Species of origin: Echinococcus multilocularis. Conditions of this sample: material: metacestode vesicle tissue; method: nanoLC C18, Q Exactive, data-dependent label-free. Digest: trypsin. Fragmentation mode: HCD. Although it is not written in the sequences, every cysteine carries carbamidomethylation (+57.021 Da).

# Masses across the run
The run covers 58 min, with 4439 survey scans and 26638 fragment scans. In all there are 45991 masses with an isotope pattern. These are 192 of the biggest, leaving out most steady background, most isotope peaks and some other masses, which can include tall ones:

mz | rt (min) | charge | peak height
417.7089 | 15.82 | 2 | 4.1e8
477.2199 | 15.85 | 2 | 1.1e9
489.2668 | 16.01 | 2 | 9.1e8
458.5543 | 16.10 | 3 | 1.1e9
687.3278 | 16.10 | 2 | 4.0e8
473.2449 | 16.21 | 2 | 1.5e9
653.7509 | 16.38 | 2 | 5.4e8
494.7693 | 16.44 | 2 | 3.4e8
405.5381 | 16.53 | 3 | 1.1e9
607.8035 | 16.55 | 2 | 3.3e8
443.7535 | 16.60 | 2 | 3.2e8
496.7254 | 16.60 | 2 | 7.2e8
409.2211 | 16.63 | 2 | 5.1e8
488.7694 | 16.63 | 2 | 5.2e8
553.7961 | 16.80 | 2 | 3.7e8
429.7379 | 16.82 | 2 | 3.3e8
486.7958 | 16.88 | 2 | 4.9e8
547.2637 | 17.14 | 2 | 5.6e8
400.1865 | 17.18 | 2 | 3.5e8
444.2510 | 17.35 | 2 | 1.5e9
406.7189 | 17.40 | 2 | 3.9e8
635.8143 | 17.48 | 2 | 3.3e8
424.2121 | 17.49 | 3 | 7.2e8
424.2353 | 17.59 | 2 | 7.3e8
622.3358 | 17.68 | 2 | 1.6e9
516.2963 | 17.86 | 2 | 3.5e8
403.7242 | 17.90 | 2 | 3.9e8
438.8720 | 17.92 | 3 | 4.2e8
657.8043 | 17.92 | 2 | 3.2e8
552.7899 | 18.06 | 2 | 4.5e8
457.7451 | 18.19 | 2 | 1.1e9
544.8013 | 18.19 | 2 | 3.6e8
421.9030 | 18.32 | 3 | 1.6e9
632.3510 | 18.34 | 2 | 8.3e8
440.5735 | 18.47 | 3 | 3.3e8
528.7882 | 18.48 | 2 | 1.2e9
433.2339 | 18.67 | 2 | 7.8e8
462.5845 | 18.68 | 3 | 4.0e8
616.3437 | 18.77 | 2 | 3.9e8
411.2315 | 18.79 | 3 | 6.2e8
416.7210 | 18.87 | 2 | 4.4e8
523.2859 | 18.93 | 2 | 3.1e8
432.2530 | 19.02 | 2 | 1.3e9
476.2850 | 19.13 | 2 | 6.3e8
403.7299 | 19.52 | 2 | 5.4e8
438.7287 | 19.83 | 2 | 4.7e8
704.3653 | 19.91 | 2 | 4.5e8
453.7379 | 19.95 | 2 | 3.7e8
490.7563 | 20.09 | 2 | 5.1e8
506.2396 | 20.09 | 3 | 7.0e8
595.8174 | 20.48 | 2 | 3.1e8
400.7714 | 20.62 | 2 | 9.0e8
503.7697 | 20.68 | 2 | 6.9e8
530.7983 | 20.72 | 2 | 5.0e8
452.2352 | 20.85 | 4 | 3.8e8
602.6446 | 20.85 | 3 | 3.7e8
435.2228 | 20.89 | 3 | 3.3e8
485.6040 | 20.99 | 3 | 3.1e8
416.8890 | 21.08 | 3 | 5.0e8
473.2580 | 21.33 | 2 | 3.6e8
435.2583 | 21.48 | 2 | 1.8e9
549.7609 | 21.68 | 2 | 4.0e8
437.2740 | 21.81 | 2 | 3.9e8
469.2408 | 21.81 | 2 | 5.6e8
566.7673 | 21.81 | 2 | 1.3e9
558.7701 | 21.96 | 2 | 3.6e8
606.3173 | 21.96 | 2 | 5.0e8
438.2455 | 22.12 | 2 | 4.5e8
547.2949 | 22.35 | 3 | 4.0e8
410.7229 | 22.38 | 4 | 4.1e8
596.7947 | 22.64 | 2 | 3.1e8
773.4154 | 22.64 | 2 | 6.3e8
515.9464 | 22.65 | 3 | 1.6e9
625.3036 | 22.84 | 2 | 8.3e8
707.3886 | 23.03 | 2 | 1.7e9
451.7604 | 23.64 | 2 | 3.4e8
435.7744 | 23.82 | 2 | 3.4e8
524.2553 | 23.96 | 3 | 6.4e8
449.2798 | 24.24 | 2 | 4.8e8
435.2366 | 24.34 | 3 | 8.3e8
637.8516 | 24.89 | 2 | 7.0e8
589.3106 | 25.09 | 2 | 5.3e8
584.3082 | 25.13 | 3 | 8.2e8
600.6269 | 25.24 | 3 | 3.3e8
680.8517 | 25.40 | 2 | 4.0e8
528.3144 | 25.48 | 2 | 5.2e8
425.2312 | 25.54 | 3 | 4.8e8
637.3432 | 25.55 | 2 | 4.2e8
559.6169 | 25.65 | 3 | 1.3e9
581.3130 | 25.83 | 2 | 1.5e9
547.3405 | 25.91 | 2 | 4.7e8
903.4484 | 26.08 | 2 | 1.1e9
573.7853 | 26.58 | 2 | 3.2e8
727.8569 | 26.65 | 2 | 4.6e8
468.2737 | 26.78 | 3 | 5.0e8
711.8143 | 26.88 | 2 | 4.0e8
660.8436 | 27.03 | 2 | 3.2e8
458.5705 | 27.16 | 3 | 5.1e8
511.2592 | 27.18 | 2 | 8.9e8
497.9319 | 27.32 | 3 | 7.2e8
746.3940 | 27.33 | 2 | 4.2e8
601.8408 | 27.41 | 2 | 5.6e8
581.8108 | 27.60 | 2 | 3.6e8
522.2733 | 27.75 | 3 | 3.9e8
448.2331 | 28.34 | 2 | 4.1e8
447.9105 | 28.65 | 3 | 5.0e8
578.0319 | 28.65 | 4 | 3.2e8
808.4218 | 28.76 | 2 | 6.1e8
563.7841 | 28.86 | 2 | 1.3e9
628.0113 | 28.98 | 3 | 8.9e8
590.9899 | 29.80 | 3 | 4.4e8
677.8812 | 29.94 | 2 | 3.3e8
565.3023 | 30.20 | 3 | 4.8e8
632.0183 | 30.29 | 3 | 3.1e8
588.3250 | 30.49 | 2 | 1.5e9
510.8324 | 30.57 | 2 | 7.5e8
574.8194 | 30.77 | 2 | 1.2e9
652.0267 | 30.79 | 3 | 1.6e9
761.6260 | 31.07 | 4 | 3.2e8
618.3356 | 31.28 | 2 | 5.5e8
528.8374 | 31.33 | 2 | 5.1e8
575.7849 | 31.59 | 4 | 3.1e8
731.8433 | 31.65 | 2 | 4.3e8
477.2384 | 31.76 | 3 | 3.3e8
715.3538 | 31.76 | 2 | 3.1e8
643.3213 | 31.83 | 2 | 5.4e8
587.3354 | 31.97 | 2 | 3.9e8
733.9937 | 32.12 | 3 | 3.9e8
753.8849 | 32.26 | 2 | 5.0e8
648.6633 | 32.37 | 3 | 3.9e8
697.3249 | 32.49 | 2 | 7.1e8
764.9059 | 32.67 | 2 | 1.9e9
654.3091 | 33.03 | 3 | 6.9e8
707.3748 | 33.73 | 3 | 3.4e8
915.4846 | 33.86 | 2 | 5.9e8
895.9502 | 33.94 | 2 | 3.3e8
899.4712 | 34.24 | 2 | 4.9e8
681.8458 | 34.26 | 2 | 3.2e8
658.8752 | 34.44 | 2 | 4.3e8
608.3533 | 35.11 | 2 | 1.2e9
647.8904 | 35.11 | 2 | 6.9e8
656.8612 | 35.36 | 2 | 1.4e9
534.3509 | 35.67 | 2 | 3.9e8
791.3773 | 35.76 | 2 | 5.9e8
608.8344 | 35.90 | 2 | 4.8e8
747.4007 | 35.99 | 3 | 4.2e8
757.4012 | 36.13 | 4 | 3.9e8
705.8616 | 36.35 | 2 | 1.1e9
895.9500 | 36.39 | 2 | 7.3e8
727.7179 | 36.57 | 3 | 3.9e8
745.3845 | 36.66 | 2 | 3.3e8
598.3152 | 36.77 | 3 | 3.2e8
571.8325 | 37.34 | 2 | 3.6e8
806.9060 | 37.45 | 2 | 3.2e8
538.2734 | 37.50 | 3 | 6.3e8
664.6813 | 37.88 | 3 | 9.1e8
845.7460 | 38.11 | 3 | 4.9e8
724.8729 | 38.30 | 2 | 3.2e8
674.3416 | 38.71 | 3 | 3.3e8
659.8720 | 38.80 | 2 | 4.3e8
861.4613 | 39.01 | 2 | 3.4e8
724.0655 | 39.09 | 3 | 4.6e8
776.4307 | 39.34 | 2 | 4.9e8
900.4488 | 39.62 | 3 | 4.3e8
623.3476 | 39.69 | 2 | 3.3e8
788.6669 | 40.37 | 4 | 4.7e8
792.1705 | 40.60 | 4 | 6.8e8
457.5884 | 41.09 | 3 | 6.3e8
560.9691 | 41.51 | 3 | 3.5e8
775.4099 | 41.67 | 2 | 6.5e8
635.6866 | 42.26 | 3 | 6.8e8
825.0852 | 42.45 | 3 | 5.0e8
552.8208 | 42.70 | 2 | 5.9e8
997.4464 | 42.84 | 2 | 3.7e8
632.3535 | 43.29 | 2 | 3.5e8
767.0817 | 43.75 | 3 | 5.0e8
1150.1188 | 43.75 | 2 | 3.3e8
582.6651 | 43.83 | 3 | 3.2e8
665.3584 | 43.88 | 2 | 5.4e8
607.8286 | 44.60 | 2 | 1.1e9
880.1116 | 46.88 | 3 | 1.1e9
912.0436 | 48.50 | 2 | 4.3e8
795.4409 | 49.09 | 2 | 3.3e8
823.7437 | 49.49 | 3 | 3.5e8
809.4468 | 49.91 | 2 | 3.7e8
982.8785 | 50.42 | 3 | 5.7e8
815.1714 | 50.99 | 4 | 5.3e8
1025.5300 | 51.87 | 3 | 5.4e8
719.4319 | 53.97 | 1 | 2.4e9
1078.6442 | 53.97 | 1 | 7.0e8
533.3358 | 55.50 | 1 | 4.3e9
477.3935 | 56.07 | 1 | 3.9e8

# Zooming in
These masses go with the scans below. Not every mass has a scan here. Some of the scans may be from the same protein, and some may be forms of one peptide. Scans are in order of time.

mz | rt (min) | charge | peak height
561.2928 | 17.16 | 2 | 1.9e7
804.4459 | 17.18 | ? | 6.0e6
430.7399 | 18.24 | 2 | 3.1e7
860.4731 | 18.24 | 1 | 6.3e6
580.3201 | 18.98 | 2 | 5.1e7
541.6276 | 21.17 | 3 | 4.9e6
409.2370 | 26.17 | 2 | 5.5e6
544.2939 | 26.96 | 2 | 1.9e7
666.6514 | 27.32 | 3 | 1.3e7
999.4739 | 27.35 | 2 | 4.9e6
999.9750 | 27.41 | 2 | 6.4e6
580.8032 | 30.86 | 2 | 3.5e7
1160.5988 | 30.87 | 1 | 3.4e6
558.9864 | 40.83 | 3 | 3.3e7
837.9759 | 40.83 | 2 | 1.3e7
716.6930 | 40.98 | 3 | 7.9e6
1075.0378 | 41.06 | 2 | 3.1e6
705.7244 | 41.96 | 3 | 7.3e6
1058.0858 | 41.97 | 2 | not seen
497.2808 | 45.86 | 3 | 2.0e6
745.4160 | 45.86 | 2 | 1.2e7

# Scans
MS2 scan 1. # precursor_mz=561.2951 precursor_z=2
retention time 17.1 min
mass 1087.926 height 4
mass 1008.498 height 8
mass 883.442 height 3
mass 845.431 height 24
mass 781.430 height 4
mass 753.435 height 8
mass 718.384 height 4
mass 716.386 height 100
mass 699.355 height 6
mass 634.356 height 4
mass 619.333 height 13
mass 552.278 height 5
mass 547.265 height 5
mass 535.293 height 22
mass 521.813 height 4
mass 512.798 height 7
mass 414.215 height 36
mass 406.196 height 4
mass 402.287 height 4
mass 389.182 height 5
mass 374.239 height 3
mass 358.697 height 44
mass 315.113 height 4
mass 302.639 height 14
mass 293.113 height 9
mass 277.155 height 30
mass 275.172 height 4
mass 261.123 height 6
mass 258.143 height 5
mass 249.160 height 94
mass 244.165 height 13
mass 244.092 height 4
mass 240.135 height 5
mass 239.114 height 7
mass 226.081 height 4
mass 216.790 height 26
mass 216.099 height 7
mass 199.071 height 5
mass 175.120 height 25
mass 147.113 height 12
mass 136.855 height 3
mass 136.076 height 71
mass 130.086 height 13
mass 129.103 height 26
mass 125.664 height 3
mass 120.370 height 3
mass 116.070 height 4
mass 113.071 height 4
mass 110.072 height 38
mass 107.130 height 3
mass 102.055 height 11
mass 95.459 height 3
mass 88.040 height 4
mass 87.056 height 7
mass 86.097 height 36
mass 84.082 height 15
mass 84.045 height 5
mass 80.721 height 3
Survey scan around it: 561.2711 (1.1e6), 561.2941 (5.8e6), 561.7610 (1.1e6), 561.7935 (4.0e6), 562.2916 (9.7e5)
Potential peptides:
1) LYEPGCVKR | high, 99%
From: Proteasome subunit alpha type (EmuJ_000196100, A0A087W0U1)
Matched peaks: 175.120 -> y1 +R | 402.287 -> y3 +VK | 619.333 -> y5 +GC | 716.386 -> y6 +P | 358.697 -> y6^2+ | 845.431 -> y7 +E | 1008.498 -> y8 +Y | 277.155 -> b2 +LY | 406.196 -> b3 +E | 699.355 -> y6-NH3 | 414.215 -> y7-H2O^2+ | 249.160 -> a2 | 552.278 -> prec-H2O^2+ | 293.113 -> int YE | 315.113 -> int PGC | 84.045 -> Imm-E-H2O | 84.082 -> Imm-K-NH3 | 86.097 -> Imm-L/I | 102.055 -> Imm-E | 136.076 -> Imm-Y

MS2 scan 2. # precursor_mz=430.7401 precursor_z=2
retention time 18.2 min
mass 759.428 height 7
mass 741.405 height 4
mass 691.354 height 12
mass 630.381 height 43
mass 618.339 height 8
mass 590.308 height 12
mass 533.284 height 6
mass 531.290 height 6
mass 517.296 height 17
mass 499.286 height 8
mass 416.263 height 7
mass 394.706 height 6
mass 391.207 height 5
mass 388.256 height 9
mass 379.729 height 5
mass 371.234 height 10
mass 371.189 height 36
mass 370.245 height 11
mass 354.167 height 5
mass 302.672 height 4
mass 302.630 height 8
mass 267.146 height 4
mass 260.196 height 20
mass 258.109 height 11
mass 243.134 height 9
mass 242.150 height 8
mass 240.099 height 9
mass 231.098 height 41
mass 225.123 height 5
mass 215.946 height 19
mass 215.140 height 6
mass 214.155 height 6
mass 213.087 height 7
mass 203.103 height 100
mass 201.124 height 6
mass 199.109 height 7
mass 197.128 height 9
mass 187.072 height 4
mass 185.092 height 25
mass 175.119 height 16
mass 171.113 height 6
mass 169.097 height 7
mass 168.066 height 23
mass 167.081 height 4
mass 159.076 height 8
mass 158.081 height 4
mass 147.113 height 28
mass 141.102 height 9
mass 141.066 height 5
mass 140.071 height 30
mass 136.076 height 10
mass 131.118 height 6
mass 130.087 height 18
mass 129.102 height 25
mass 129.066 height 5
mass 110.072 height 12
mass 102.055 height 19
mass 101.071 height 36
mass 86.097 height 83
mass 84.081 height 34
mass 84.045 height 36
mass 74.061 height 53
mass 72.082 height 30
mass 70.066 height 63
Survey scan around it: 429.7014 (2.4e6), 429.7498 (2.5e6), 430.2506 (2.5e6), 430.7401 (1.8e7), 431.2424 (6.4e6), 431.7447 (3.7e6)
Potential peptides:
1) TELEQIK | high, 99%
From: Proteasome subunit alpha type (EmuJ_000196100, A0A087W0U1)
Matched peaks: 147.113 -> y1 +K | 260.196 -> y2 +I | 388.256 -> y3 +Q | 517.296 -> y4 +E | 630.381 -> y5 +L | 759.428 -> y6 +E | 231.098 -> b2 +TE | 129.102 -> y1-H2O | 130.087 -> y1-NH3 | 370.245 -> y3-H2O | 371.234 -> y3-NH3 | 499.286 -> y4-H2O | 213.087 -> b2-H2O | 74.061 -> a1 | 203.103 -> a2 | 214.155 -> int QI-CO | 215.140 -> int EL-CO | 225.123 -> int EL-H2O | 240.099 -> int EQ-H2O | 242.150 -> int QI | 243.134 -> int EL | 258.109 -> int EQ | 84.045 -> Imm-E-H2O | 84.081 -> Imm-K-NH3 | 86.097 -> Imm-L/I | 101.071 -> Imm-Q | 102.055 -> Imm-E

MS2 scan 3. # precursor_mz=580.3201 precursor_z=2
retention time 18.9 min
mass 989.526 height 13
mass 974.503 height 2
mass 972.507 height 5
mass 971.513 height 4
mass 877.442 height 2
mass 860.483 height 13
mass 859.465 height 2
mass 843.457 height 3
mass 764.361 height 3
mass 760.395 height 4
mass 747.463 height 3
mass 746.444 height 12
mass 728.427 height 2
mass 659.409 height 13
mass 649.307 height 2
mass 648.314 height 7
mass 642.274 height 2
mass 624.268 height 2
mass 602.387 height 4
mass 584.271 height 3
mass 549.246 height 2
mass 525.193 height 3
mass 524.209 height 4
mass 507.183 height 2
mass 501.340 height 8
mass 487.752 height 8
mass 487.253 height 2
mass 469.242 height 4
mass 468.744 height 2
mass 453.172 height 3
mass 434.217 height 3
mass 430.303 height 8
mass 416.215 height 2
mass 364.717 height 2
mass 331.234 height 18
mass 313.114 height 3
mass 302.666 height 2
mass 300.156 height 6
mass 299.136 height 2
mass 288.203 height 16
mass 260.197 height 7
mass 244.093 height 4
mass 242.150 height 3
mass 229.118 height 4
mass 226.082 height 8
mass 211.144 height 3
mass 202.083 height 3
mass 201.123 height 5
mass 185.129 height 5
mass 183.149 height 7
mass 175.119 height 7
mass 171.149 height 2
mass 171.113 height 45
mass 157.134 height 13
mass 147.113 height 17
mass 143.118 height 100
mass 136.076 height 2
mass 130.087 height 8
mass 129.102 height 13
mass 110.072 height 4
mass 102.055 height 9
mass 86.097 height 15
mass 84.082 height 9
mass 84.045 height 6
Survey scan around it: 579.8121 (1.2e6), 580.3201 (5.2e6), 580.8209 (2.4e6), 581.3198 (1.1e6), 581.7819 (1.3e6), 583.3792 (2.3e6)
Potential peptides:
1) AVENSGTAVALK | high, 99%
From: Proteasome subunit alpha type (EmuJ_000196100, A0A087W0U1)
Matched peaks: 147.113 -> y1 +K | 260.197 -> y2 +L | 331.234 -> y3 +A | 430.303 -> y4 +V | 501.340 -> y5 +A | 602.387 -> y6 +T | 659.409 -> y7 +G | 746.444 -> y8 +S | 860.483 -> y9 +N | 989.526 -> y10 +E | 171.113 -> b2 +AV | 300.156 -> b3 +E | 129.102 -> y1-H2O | 130.087 -> y1-NH3 | 728.427 -> y8-H2O | 364.717 -> y8-H2O^2+ | 843.457 -> y9-NH3 | 971.513 -> y10-H2O | 972.507 -> y10-NH3 | 642.274 -> b7-NH3 | 143.118 -> a2 | 157.134 -> int AL-CO | 185.129 -> int AL | 201.123 -> int VE-CO | 202.083 -> int NS | 226.082 -> int EN-H2O | 229.118 -> int VE | 242.150 -> int AVA | 244.093 -> int EN | 84.045 -> Imm-E-H2O | 84.082 -> Imm-K-NH3 | 86.097 -> Imm-L/I | 102.055 -> Imm-E

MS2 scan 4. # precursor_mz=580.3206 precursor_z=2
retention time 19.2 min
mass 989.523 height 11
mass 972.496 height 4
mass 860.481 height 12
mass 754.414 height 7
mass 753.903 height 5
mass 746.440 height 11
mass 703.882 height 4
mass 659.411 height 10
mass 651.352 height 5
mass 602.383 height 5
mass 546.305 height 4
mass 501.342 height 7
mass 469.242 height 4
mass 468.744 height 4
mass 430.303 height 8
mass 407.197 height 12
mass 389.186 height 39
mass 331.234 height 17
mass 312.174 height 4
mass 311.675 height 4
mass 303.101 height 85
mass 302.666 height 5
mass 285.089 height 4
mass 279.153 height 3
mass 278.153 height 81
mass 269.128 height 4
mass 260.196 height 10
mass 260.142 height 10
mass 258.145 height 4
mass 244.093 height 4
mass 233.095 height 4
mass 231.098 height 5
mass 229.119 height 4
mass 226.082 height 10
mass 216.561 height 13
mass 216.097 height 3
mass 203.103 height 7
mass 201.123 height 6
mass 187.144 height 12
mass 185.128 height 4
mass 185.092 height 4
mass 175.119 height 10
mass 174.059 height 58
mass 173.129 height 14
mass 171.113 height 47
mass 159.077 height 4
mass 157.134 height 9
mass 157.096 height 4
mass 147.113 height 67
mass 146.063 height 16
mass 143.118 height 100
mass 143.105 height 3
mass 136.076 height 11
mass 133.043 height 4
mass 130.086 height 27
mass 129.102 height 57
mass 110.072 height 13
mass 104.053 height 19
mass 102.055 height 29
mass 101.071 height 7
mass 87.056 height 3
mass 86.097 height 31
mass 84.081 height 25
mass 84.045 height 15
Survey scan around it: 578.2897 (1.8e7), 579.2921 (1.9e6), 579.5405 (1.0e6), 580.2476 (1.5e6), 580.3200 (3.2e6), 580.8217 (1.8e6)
Same precursor as scan 3 and at about the same time. Shared peaks include scan 3's y3, y4, y5, y6, y7, y8, y9 and y10.
Potential peptides:
1) AVENSGTAVALK | high, 99%
From: Proteasome subunit alpha type (EmuJ_000196100, A0A087W0U1)
Matched peaks: 147.113 -> y1 +K | 260.196 -> y2 +L | 331.234 -> y3 +A | 430.303 -> y4 +V | 501.342 -> y5 +A | 602.383 -> y6 +T | 659.411 -> y7 +G | 746.440 -> y8 +S | 860.481 -> y9 +N | 989.523 -> y10 +E | 171.113 -> b2 +AV | 129.102 -> y1-H2O | 130.086 -> y1-NH3 | 972.496 -> y10-NH3 | 143.118 -> a2 | 84.045 -> Imm-E-H2O | 84.081 -> Imm-K-NH3 | 86.097 -> Imm-L/I | 87.056 -> Imm-N | 102.055 -> Imm-E

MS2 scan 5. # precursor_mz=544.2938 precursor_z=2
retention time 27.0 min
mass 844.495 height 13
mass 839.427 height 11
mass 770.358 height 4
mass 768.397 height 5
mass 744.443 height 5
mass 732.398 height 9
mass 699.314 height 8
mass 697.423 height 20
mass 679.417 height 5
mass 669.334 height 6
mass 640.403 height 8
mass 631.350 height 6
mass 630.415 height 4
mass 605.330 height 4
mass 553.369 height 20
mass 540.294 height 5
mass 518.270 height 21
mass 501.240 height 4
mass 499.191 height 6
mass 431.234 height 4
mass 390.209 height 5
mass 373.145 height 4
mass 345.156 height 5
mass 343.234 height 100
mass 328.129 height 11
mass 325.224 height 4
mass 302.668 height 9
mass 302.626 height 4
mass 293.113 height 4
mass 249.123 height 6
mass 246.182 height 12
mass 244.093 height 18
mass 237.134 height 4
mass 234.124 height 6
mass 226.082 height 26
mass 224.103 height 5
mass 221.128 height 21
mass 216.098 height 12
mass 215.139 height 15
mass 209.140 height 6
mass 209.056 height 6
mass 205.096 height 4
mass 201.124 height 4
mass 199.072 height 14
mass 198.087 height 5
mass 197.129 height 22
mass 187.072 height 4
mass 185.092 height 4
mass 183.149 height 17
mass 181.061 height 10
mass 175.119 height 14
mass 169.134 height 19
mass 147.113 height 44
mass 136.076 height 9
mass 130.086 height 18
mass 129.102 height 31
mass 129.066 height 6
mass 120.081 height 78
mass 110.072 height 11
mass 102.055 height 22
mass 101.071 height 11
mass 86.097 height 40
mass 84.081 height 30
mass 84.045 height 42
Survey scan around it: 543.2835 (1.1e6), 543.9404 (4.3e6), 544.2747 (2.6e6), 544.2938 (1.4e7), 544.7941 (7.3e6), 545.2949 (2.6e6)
Potential peptides:
1) ENFGSPIPVK | high, 99%
From: Proteasome subunit alpha type (EmuJ_000196100, A0A087W0U1)
Matched peaks: 147.113 -> y1 +K | 246.182 -> y2 +V | 343.234 -> y3 +P | 553.369 -> y5 +PI | 640.403 -> y6 +S | 697.423 -> y7 +G | 844.495 -> y8 +F | 244.093 -> b2 +EN | 129.102 -> y1-H2O | 130.086 -> y1-NH3 | 325.224 -> y3-H2O | 679.417 -> y7-H2O | 226.082 -> b2-H2O | 102.055 -> a1 | 216.098 -> a2 | 169.134 -> int PV-CO | 185.092 -> int SP | 197.129 -> int PV | 205.096 -> int FG | 84.045 -> Imm-E-H2O | 84.081 -> Imm-K-NH3 | 86.097 -> Imm-L/I | 120.081 -> Imm-F

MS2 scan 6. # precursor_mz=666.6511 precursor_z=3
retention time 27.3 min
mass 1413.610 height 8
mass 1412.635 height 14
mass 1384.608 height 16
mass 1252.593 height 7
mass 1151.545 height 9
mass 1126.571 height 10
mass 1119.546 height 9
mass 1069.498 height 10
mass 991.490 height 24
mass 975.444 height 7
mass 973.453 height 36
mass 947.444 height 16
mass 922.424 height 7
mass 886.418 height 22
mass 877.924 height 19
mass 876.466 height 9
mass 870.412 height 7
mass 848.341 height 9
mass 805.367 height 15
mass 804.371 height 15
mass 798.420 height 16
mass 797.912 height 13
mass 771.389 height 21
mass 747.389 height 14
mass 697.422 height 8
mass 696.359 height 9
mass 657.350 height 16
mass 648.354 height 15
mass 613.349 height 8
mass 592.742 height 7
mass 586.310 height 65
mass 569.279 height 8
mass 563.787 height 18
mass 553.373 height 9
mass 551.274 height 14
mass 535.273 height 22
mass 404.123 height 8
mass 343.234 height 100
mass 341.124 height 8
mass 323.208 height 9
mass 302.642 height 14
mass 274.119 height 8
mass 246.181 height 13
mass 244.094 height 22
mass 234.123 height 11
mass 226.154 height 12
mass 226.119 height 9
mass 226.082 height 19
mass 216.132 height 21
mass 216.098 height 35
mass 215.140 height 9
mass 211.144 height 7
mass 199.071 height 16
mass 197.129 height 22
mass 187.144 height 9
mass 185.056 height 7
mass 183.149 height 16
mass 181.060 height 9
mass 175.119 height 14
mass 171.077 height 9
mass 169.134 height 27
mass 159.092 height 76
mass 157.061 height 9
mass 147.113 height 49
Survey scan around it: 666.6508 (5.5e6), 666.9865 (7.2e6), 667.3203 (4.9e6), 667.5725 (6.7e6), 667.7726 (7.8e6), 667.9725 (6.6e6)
Against scan 5, the neutral mass is about 910.36 Da heavier. The peaks in common include scan 5's y1, y2, y3, y5 and y7.
Potential peptides:
1) NECTSYRENFGSPIPVK | high, 99%
From: Proteasome subunit alpha type (EmuJ_000196100, A0A087W0U1)
Matched peaks: 147.113 -> y1 +K | 246.181 -> y2 +V | 343.234 -> y3 +P | 553.373 -> y5 +PI | 697.422 -> y7 +GS | 747.389 -> y13^2+ | 797.912 -> y14^2+ +T | 877.924 -> y15^2+ +C | 244.094 -> b2 +NE | 404.123 -> b3 +C | 226.082 -> b2-H2O | 216.098 -> a2 | 798.420 -> y14^2+ isotope

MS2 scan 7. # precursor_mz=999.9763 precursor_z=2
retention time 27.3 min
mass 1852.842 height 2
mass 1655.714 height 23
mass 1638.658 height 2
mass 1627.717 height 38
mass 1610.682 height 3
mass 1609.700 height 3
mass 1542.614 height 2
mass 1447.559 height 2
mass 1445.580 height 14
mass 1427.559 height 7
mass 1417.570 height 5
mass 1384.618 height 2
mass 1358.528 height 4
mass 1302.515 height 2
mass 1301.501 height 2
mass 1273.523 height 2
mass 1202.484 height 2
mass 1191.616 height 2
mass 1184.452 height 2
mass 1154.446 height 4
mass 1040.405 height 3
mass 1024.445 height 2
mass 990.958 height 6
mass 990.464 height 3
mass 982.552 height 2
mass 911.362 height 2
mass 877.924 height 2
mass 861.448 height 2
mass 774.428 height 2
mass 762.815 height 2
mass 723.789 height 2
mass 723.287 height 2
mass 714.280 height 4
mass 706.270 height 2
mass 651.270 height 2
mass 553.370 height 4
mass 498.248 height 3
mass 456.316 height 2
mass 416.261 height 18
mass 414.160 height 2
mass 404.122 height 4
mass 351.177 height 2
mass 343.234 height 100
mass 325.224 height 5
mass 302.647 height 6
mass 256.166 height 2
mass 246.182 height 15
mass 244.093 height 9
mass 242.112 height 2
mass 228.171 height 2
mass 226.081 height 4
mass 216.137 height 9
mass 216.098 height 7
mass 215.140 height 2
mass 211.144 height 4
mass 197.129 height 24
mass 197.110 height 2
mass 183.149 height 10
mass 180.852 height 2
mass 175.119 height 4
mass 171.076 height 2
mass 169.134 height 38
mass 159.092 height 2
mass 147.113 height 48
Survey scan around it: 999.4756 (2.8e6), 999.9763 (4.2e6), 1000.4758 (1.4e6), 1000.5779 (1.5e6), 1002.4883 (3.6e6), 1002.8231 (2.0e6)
Potential peptides:
1) NECTSYRENFGSPIPVK with an M+1 precursor | high, 99%
From: Proteasome subunit alpha type (EmuJ_000196100, A0A087W0U1)
Matched peaks: 147.113 -> y1 +K | 246.182 -> y2 +V | 343.234 -> y3 +P | 456.316 -> y4 +I | 553.370 -> y5 +P | 877.924 -> y15^2+ | 244.093 -> b2 +NE | 404.122 -> b3 +C | 911.362 -> b7 | 1040.405 -> b8 +E | 1154.446 -> b9 +N | 1301.501 -> b10 +F | 651.270 -> b10^2+ | 1358.528 -> b11 +G | 1445.580 -> b12 +S | 723.287 -> b12^2+ | 1542.614 -> b13 +P | 1655.714 -> b14 +I | 228.171 -> y2-H2O | 325.224 -> y3-H2O | 226.081 -> b2-H2O | 1427.559 -> b12-H2O | 714.280 -> b12-H2O^2+ | 762.815 -> b13-H2O^2+ | 1638.658 -> b14-NH3 | 216.098 -> a2 | 1273.523 -> a10 | 1417.570 -> a12 | 1627.717 -> a14 | 990.464 -> prec-H2O^2+ | 990.958 -> prec-NH3^2+ | 169.134 -> int PV-CO | 183.149 -> int PI-CO | 197.129 -> int PV | 211.144 -> int PI | 242.112 -> int GSP | 723.789 -> b12^2+ isotope | 1302.515 -> b10 isotope

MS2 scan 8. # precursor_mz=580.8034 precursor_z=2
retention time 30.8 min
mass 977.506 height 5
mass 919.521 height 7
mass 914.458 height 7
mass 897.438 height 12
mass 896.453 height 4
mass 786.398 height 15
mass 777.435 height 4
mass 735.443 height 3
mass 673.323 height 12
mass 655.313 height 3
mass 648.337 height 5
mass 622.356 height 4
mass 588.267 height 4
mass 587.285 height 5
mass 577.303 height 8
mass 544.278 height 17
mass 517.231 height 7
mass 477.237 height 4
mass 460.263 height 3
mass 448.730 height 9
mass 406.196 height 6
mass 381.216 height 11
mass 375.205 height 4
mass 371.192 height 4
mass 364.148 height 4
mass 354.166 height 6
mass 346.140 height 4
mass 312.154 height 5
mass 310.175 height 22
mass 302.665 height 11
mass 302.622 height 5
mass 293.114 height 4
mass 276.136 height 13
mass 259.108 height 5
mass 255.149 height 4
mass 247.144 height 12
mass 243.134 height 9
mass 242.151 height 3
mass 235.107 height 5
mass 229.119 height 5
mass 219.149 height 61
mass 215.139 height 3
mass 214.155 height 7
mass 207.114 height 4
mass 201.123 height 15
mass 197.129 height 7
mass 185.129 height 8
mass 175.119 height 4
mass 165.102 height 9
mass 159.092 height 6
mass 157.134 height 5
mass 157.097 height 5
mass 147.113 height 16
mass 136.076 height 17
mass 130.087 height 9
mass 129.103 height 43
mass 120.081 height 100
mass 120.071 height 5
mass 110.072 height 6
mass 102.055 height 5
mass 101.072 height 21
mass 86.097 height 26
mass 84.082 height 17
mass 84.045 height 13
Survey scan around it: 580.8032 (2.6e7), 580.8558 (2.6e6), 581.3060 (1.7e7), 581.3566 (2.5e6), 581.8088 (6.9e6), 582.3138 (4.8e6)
Potential peptides:
1) VFQIEYAYK | high, 99%
From: Proteasome subunit alpha type (EmuJ_000196100, A0A087W0U1)
Matched peaks: 147.113 -> y1 +K | 310.175 -> y2 +Y | 381.216 -> y3 +A | 544.278 -> y4 +Y | 673.323 -> y5 +E | 786.398 -> y6 +I | 914.458 -> y7 +Q | 247.144 -> b2 +VF | 375.205 -> b3 +Q | 129.103 -> y1-H2O | 130.087 -> y1-NH3 | 655.313 -> y5-H2O | 896.453 -> y7-H2O | 897.438 -> y7-NH3 | 448.730 -> y7-H2O^2+ | 219.149 -> a2 | 207.114 -> int YA-CO | 214.155 -> int QI-CO | 215.139 -> int IE-CO | 235.107 -> int YA | 242.151 -> int QI | 243.134 -> int IE | 276.136 -> int FQ | 293.114 -> int EY | 346.140 -> int EYA-H2O | 364.148 -> int EYA | 371.192 -> int QIE | 406.196 -> int IEY | 477.237 -> int IEYA | 84.045 -> Imm-E-H2O | 84.082 -> Imm-K-NH3 | 86.097 -> Imm-L/I | 101.072 -> Imm-Q | 102.055 -> Imm-E | 120.081 -> Imm-F | 136.076 -> Imm-Y

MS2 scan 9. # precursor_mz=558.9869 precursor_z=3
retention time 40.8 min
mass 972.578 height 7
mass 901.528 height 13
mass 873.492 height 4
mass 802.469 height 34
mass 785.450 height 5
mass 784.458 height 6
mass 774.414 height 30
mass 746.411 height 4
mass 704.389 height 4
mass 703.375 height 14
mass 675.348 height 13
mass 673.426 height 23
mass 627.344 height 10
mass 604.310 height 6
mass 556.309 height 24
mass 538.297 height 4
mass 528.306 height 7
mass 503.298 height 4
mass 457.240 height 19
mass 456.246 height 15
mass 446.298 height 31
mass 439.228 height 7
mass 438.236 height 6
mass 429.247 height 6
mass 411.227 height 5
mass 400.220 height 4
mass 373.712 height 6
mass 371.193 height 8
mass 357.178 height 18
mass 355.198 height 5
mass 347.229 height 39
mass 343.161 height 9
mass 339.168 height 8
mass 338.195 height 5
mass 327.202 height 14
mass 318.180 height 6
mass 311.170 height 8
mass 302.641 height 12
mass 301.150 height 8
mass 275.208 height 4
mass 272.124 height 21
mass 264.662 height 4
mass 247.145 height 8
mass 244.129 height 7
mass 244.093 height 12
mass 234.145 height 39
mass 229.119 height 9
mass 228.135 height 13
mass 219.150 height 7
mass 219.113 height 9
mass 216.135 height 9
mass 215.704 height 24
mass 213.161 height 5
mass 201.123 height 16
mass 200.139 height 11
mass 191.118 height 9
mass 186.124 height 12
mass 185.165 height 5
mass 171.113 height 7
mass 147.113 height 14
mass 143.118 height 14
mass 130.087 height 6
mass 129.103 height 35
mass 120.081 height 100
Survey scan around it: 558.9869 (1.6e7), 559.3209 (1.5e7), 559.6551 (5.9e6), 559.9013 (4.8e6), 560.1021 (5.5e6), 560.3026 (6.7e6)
Potential peptides:
1) GKDGVVFAVENIVLSK | high, 99%
From: Proteasome subunit alpha type (EmuJ_000196100, A0A087W0U1)
Matched peaks: 147.113 -> y1 +K | 234.145 -> y2 +S | 347.229 -> y3 +L | 446.298 -> y4 +V | 673.426 -> y6 +NI | 802.469 -> y7 +E | 901.528 -> y8 +V | 972.578 -> y9 +A | 186.124 -> b2 +GK | 301.150 -> b3 +D | 457.240 -> b5 +GV | 556.309 -> b6 +V | 703.375 -> b7 +F | 774.414 -> b8 +A | 873.492 -> b9 +V | 129.103 -> y1-H2O | 130.087 -> y1-NH3 | 216.135 -> y2-H2O | 784.458 -> y7-H2O | 439.228 -> b5-H2O | 538.297 -> b6-H2O | 429.247 -> a5 | 143.118 -> int AV-CO | 171.113 -> int AV | 185.165 -> int IV-CO | 191.118 -> int FA-CO | 200.139 -> int NI-CO | 201.123 -> int LS | 213.161 -> int IV | 219.113 -> int FA | 219.150 -> int VF-CO | 228.135 -> int NI | 229.119 -> int VE | 244.093 -> int EN | 244.129 -> int KD | 247.145 -> int VF | 272.124 -> int DGV | 318.180 -> int VFA | 327.202 -> int NIV | 339.168 -> int ENI-H2O | 343.161 -> int VEN | 357.178 -> int ENI | 371.193 -> int DGVV | 400.220 -> int KDGV | 456.246 -> int VENI | 120.081 -> Imm-F

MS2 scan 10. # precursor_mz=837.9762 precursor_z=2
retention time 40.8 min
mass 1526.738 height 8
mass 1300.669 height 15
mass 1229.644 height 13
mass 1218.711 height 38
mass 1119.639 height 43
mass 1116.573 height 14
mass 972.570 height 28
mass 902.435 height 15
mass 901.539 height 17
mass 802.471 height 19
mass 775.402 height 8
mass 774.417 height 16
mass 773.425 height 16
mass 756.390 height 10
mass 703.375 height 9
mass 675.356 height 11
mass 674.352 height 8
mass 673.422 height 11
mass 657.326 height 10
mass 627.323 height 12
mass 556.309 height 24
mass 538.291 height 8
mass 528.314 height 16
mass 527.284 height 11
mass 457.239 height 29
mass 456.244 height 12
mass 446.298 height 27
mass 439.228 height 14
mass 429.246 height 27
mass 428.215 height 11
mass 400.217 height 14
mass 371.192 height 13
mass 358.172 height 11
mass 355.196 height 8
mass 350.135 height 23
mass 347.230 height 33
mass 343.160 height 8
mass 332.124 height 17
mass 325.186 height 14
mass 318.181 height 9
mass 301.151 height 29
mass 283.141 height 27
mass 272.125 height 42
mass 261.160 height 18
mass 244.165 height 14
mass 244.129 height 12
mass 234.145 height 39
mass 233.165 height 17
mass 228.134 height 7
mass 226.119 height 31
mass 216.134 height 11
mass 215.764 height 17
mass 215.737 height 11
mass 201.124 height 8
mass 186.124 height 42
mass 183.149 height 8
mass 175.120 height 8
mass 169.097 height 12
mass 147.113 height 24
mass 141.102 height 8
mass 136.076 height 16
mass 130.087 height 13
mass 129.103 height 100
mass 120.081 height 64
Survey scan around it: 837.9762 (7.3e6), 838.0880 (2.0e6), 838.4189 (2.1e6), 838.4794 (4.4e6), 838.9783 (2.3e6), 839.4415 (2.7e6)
Same neutral mass as scan 9, at another charge and at about the same time. The peaks in common include scan 9's y1, y2, y3, y4, y6, y7, y8 and y9.
Potential peptides:
1) GKDGVVFAVENIVLSK | high, 99%
From: Proteasome subunit alpha type (EmuJ_000196100, A0A087W0U1)
Matched peaks: 147.113 -> y1 +K | 234.145 -> y2 +S | 347.230 -> y3 +L | 446.298 -> y4 +V | 673.422 -> y6 +NI | 802.471 -> y7 +E | 901.539 -> y8 +V | 972.570 -> y9 +A | 1119.639 -> y10 +F | 1218.711 -> y11 +V | 186.124 -> b2 +GK | 301.151 -> b3 +D | 358.172 -> b4 +G | 457.239 -> b5 +V | 556.309 -> b6 +V | 703.375 -> b7 +F | 774.417 -> b8 +A | 1116.573 -> b11 +VEN | 1229.644 -> b12 +I | 129.103 -> y1-H2O | 130.087 -> y1-NH3 | 216.134 -> y2-H2O | 169.097 -> b2-NH3 | 283.141 -> b3-H2O | 439.228 -> b5-H2O | 429.246 -> a5 | 528.314 -> a6 | 201.124 -> int LS | 228.134 -> int NI | 244.129 -> int KD | 272.125 -> int DGV | 318.181 -> int VFA | 343.160 -> int VEN | 371.192 -> int DGVV | 400.217 -> int KDGV | 456.244 -> int VENI | 120.081 -> Imm-F

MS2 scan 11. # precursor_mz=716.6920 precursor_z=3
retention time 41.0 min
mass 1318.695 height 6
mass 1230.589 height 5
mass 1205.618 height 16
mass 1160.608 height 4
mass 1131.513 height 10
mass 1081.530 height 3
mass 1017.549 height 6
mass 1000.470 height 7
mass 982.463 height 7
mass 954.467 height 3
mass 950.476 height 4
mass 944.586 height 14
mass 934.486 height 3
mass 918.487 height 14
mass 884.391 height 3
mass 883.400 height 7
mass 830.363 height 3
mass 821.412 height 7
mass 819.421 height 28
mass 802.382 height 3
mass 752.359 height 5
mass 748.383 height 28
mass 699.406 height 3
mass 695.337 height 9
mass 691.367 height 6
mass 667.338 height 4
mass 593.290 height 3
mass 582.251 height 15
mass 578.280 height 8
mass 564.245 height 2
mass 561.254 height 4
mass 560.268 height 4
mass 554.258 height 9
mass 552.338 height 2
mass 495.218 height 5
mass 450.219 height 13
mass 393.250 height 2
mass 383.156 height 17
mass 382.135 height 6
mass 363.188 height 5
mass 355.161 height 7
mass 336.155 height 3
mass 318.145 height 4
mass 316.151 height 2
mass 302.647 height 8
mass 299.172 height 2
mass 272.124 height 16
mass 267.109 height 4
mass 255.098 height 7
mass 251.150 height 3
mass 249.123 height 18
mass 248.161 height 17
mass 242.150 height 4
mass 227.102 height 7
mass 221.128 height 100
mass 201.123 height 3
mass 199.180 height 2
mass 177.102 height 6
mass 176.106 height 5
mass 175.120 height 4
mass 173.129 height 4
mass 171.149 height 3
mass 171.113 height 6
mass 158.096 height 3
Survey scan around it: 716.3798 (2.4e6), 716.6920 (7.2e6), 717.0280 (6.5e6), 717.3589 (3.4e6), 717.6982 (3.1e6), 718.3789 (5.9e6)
Potential peptides:
1) TFSIDEHIGMVVAGLQSDTK | high, 99%
From: Proteasome subunit alpha type (EmuJ_000196100, A0A087W0U1)
Matched peaks: 248.161 -> y2 +TK | 363.188 -> y3 +D | 450.219 -> y4 +S | 578.280 -> y5 +Q | 691.367 -> y6 +L | 748.383 -> y7 +G | 819.421 -> y8 +A | 918.487 -> y9 +V | 1017.549 -> y10 +V | 1205.618 -> y12 +GM | 1318.695 -> y13 +I | 950.476 -> y18^2+ | 249.123 -> b2 +TF | 336.155 -> b3 +S | 830.363 -> b7 | 1000.470 -> b9 +IG | 1131.513 -> b10 +M | 1230.589 -> b11 +V | 560.268 -> y5-H2O | 561.254 -> y5-NH3 | 318.145 -> b3-H2O | 982.463 -> b9-H2O | 221.128 -> a2 | 171.113 -> int IG | 173.129 -> int SI-CO | 201.123 -> int SI | 242.150 -> int LQ | 251.150 -> int HI | 267.109 -> int EH | 299.172 -> int GLQ | 316.151 -> int SID | 382.135 -> int DEH | 495.218 -> int IDEH

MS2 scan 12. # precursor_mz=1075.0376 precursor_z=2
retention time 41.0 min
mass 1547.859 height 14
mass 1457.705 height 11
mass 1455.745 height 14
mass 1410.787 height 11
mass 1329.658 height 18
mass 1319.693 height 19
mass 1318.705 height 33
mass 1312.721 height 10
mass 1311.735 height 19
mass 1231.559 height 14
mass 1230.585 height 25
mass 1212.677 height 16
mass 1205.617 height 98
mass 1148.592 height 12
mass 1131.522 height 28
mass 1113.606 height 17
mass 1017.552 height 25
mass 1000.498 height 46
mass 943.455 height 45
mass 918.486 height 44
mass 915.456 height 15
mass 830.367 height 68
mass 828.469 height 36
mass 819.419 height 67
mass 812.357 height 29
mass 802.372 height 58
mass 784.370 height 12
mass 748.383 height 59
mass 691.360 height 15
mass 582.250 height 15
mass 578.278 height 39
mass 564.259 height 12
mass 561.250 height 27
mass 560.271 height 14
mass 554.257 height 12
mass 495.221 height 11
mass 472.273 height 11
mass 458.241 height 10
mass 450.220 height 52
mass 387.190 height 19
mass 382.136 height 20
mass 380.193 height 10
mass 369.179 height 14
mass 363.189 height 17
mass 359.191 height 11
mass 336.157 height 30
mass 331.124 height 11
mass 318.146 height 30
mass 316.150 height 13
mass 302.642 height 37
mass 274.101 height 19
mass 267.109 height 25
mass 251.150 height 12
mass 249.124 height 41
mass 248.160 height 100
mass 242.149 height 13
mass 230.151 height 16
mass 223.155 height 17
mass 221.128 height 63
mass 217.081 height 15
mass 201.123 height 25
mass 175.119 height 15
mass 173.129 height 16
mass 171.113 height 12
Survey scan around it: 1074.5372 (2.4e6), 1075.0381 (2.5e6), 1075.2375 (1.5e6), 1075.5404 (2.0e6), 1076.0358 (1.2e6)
Potential peptides:
1) TFSIDEHIGMVVAGLQSDTK with an M+1 precursor | high, 99%
From: Proteasome subunit alpha type (EmuJ_000196100, A0A087W0U1)
Matched peaks: 248.160 -> y2 +TK | 363.189 -> y3 +D | 450.220 -> y4 +S | 578.278 -> y5 +Q | 691.360 -> y6 +L | 748.383 -> y7 +G | 819.419 -> y8 +A | 918.486 -> y9 +V | 1017.552 -> y10 +V | 1148.592 -> y11 +M | 1205.617 -> y12 +G | 1318.705 -> y13 +I | 1455.745 -> y14 +H | 249.124 -> b2 +TF | 336.157 -> b3 +S | 564.259 -> b5 +ID | 830.367 -> b7 +EH | 943.455 -> b8 +I | 1131.522 -> b10 +GM | 1230.585 -> b11 +V | 1329.658 -> b12 +V | 1457.705 -> b14 +AG | 230.151 -> y2-H2O | 560.271 -> y5-H2O | 561.250 -> y5-NH3 | 318.146 -> b3-H2O | 812.357 -> b7-H2O | 221.128 -> a2 | 802.372 -> a7 | 915.456 -> a8 | 171.113 -> int IG | 173.129 -> int SI-CO | 201.123 -> int SI | 217.081 -> int DT | 223.155 -> int HI-CO | 242.149 -> int LQ | 251.150 -> int HI | 267.109 -> int EH | 316.150 -> int SID | 331.124 -> int QSD | 380.193 -> int EHI | 382.136 -> int DEH | 495.221 -> int IDEH

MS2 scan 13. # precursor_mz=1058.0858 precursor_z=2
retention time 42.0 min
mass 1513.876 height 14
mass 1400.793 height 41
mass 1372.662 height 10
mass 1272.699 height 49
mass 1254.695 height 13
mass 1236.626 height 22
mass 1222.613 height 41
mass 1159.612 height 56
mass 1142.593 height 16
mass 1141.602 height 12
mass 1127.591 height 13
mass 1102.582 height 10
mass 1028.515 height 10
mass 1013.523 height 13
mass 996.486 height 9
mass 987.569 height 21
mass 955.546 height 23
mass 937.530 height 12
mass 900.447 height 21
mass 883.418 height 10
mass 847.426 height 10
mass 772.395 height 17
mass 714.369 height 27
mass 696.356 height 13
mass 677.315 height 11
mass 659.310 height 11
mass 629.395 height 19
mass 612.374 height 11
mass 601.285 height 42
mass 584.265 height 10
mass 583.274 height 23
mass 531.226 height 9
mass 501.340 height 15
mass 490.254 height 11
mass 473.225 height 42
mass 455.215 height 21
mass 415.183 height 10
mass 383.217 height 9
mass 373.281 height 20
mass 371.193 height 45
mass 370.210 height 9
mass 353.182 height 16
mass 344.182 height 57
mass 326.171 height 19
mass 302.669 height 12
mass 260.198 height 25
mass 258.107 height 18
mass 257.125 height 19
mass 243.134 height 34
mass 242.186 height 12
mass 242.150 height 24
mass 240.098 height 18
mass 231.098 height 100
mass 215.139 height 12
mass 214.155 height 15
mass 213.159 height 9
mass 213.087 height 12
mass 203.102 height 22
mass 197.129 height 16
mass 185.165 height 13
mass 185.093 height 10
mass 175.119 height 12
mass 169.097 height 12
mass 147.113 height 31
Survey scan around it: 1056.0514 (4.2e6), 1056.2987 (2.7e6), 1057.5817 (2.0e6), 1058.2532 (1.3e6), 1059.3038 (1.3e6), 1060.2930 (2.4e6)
Potential peptides:
1) TELEQIKLGDMNIQQLIK with an M+1 precursor | high, 99%
From: Proteasome subunit alpha type (EmuJ_000196100, A0A087W0U1)
Matched peaks: 147.113 -> y1 +K | 260.198 -> y2 +I | 373.281 -> y3 +L | 501.340 -> y4 +Q | 629.395 -> y5 +Q | 987.569 -> y8 +MNI | 1102.582 -> y9 +D | 1159.612 -> y10 +G | 1272.699 -> y11 +L | 1400.793 -> y12 +K | 1513.876 -> y13 +I | 231.098 -> b2 +TE | 344.182 -> b3 +L | 473.225 -> b4 +E | 601.285 -> b5 +Q | 714.369 -> b6 +I | 955.546 -> b8 +KL | 1127.591 -> b10 +GD | 242.186 -> y2-H2O | 612.374 -> y5-NH3 | 1141.602 -> y10-H2O | 1142.593 -> y10-NH3 | 1254.695 -> y11-H2O | 213.087 -> b2-H2O | 326.171 -> b3-H2O | 455.215 -> b4-H2O | 583.274 -> b5-H2O | 696.356 -> b6-H2O | 937.530 -> b8-H2O | 203.102 -> a2 | 214.155 -> int QI-CO | 215.139 -> int EL-CO | 240.098 -> int EQ-H2O | 242.150 -> int QI | 243.134 -> int EL | 257.125 -> int QQ | 258.107 -> int EQ | 353.182 -> int LEQ-H2O | 370.210 -> int IQQ | 371.193 -> int LEQ

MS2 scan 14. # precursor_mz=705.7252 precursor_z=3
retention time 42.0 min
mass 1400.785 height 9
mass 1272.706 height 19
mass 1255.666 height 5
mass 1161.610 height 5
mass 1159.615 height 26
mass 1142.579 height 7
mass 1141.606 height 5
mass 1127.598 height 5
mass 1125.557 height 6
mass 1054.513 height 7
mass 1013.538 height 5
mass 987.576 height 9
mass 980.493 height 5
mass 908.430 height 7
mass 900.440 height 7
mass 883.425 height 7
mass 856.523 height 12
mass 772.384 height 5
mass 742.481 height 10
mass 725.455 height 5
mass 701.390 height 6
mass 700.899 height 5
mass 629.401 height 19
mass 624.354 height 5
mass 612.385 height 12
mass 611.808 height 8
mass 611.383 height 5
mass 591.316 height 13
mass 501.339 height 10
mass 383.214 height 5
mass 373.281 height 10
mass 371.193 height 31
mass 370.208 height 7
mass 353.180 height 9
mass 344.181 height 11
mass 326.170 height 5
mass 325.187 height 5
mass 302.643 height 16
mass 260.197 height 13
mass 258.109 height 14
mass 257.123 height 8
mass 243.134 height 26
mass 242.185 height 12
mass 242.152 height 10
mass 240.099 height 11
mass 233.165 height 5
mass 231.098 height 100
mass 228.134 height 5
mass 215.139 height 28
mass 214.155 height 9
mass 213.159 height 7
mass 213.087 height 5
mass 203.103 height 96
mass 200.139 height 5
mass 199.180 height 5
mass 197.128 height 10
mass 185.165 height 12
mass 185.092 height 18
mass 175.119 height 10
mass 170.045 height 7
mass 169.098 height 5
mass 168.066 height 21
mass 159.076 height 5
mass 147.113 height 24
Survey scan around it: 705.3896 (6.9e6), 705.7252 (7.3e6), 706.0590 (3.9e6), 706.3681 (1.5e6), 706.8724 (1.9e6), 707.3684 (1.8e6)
Potential peptides:
1) TELEQIKLGDMNIQQLIK with an M+1 precursor | high, 99%
From: Proteasome subunit alpha type (EmuJ_000196100, A0A087W0U1)
Matched peaks: 147.113 -> y1 +K | 260.197 -> y2 +I | 373.281 -> y3 +L | 501.339 -> y4 +Q | 629.401 -> y5 +Q | 742.481 -> y6 +I | 856.523 -> y7 +N | 987.576 -> y8 +M | 1159.615 -> y10 +GD | 1272.706 -> y11 +L | 1400.785 -> y12 +K | 700.899 -> y12^2+ | 231.098 -> b2 +TE | 344.181 -> b3 +L | 1127.598 -> b10 | 242.185 -> y2-H2O | 725.455 -> y6-NH3 | 1141.606 -> y10-H2O | 1142.579 -> y10-NH3 | 1255.666 -> y11-NH3 | 213.087 -> b2-H2O | 326.170 -> b3-H2O | 203.103 -> a2 | 200.139 -> int NI-CO | 214.155 -> int QI-CO | 215.139 -> int EL-CO | 228.134 -> int NI | 240.099 -> int EQ-H2O | 242.152 -> int QI | 243.134 -> int EL | 257.123 -> int QQ | 258.109 -> int EQ | 353.180 -> int LEQ-H2O | 370.208 -> int IQQ | 371.193 -> int LEQ

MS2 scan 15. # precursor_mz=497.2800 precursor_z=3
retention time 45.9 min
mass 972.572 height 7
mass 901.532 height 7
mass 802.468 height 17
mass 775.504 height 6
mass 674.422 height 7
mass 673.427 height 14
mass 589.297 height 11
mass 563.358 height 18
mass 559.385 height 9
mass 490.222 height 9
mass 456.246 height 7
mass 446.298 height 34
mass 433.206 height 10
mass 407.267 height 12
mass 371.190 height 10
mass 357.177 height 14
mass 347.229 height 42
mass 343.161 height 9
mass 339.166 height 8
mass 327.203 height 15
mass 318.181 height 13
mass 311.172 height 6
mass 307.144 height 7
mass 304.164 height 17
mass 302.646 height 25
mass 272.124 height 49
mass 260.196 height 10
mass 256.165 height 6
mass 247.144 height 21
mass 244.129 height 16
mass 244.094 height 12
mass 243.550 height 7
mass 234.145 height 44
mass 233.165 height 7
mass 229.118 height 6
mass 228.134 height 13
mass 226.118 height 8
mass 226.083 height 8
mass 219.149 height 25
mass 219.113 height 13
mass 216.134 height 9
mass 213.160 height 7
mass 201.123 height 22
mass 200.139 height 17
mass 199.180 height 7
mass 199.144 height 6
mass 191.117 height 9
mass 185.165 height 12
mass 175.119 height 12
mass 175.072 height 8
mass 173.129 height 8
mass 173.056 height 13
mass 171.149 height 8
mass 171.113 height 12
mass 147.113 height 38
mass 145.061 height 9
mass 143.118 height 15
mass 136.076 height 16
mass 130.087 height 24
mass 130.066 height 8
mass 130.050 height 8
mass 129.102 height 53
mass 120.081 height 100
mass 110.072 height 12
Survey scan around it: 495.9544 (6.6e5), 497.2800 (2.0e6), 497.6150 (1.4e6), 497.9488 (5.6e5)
Relative to scan 10, the neutral mass is about 185.12 Da lighter. The peaks in common include scan 10's y1, y2, y3, y4, y6, y7, y8 and y9. Shifted by that mass: scan 10's b4 to 173.056 (b2 here), b5 to 272.124 (b3 here), b6 to 371.190 (b4 here), b8 to 589.297 (b6 here).
Potential peptides:
1) DGVVFAVENIVLSK | high, 99%
From: Proteasome subunit alpha type (EmuJ_000196100, A0A087W0U1)
Matched peaks: 147.113 -> y1 +K | 234.145 -> y2 +S | 347.229 -> y3 +L | 446.298 -> y4 +V | 559.385 -> y5 +I | 673.427 -> y6 +N | 802.468 -> y7 +E | 901.532 -> y8 +V | 972.572 -> y9 +A | 173.056 -> b2 +DG | 272.124 -> b3 +V | 371.190 -> b4 +V | 589.297 -> b6 +FA | 129.102 -> y1-H2O | 130.087 -> y1-NH3 | 216.134 -> y2-H2O | 145.061 -> a2 | 244.129 -> a3 | 143.118 -> int AV-CO | 171.113 -> int AV | 171.149 -> int VV-CO | 173.129 -> int LS-CO | 185.165 -> int IV-CO | 191.117 -> int FA-CO | 199.144 -> int VV | 200.139 -> int NI-CO | 201.123 -> int LS | 213.160 -> int IV | 219.113 -> int FA | 219.149 -> int VF-CO | 226.083 -> int EN-H2O | 228.134 -> int NI | 229.118 -> int VE | 244.094 -> int EN | 247.144 -> int VF | 256.165 -> int GVV | 318.181 -> int VFA | 327.203 -> int NIV | 339.166 -> int ENI-H2O | 343.161 -> int VEN | 357.177 -> int ENI | 456.246 -> int VENI | 120.081 -> Imm-F

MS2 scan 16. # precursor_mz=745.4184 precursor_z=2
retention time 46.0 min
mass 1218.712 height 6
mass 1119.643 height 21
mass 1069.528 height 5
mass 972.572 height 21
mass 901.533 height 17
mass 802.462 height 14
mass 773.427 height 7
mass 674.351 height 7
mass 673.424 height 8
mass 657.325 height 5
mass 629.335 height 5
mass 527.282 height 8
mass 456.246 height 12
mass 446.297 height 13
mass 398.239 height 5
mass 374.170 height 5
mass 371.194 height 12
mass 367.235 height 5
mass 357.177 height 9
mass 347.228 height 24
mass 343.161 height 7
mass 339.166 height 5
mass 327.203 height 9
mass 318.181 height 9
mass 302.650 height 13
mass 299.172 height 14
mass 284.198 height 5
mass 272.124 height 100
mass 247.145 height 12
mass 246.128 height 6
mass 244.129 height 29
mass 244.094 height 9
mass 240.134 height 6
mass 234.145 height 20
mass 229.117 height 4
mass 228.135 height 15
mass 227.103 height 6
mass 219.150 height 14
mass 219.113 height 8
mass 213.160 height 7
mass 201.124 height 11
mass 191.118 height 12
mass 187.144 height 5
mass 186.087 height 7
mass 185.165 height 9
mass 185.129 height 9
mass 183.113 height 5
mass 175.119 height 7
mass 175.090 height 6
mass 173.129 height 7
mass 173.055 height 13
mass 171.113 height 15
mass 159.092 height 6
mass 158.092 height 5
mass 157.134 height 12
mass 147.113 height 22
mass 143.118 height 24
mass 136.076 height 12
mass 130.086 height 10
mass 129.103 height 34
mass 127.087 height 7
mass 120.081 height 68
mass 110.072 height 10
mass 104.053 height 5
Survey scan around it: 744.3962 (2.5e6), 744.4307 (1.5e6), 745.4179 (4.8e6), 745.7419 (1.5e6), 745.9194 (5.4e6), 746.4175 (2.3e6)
Same neutral mass as scan 15, in a different charge state and at about the same time. Recurring here: scan 15's y1, y2, y3, y4, y6, y7, y8 and y9.
Potential peptides:
1) DGVVFAVENIVLSK | high, 99%
From: Proteasome subunit alpha type (EmuJ_000196100, A0A087W0U1)
Matched peaks: 147.113 -> y1 +K | 234.145 -> y2 +S | 347.228 -> y3 +L | 446.297 -> y4 +V | 673.424 -> y6 +NI | 802.462 -> y7 +E | 901.533 -> y8 +V | 972.572 -> y9 +A | 1119.643 -> y10 +F | 1218.712 -> y11 +V | 173.055 -> b2 +DG | 272.124 -> b3 +V | 371.194 -> b4 +V | 129.103 -> y1-H2O | 130.086 -> y1-NH3 | 244.129 -> a3 | 143.118 -> int AV-CO | 171.113 -> int AV | 173.129 -> int LS-CO | 183.113 -> int LS-H2O | 185.165 -> int IV-CO | 191.118 -> int FA-CO | 201.124 -> int LS | 213.160 -> int IV | 219.113 -> int FA | 219.150 -> int VF-CO | 228.135 -> int NI | 229.117 -> int VE | 244.094 -> int EN | 247.145 -> int VF | 318.181 -> int VFA | 327.203 -> int NIV | 339.166 -> int ENI-H2O | 343.161 -> int VEN | 357.177 -> int ENI | 456.246 -> int VENI | 120.081 -> Imm-F

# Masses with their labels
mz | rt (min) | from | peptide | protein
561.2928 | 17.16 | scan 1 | LYEPGCVKR | Proteasome subunit alpha type (A0A087W0U1)
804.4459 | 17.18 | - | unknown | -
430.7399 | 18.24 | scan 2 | TELEQIK | Proteasome subunit alpha type (A0A087W0U1)
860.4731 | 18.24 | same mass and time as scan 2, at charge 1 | TELEQIK | Proteasome subunit alpha type (A0A087W0U1)
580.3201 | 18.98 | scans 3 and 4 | AVENSGTAVALK | Proteasome subunit alpha type (A0A087W0U1)
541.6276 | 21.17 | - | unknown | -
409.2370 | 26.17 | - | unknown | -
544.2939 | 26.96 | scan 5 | ENFGSPIPVK | Proteasome subunit alpha type (A0A087W0U1)
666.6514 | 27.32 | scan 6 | NECTSYRENFGSPIPVK | Proteasome subunit alpha type (A0A087W0U1)
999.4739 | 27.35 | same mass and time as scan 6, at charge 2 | NECTSYRENFGSPIPVK | Proteasome subunit alpha type (A0A087W0U1)
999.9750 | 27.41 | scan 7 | NECTSYRENFGSPIPVK with an M+1 precursor | Proteasome subunit alpha type (A0A087W0U1)
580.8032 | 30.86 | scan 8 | VFQIEYAYK | Proteasome subunit alpha type (A0A087W0U1)
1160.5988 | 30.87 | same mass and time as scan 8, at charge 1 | VFQIEYAYK | Proteasome subunit alpha type (A0A087W0U1)
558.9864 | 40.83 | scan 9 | GKDGVVFAVENIVLSK | Proteasome subunit alpha type (A0A087W0U1)
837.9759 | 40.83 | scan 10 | GKDGVVFAVENIVLSK | Proteasome subunit alpha type (A0A087W0U1)
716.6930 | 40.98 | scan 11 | TFSIDEHIGMVVAGLQSDTK | Proteasome subunit alpha type (A0A087W0U1)
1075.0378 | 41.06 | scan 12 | TFSIDEHIGMVVAGLQSDTK with an M+1 precursor | Proteasome subunit alpha type (A0A087W0U1)
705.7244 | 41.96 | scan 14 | TELEQIKLGDMNIQQLIK with an M+1 precursor | Proteasome subunit alpha type (A0A087W0U1)
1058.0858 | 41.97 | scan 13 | TELEQIKLGDMNIQQLIK with an M+1 precursor | Proteasome subunit alpha type (A0A087W0U1)
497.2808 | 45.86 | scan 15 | DGVVFAVENIVLSK | Proteasome subunit alpha type (A0A087W0U1)
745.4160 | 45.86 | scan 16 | DGVVFAVENIVLSK | Proteasome subunit alpha type (A0A087W0U1)

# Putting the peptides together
- Scans 1, 2, 3, 4, 5, 6, 7, 8, 9, 10, 11, 12, 13, 14, 15 and 16: 10 peptides of Proteasome subunit alpha type (EmuJ_000196100, A0A087W0U1). These scans cover residues 21-86, 94-110 and 174-191 of its 256 residues.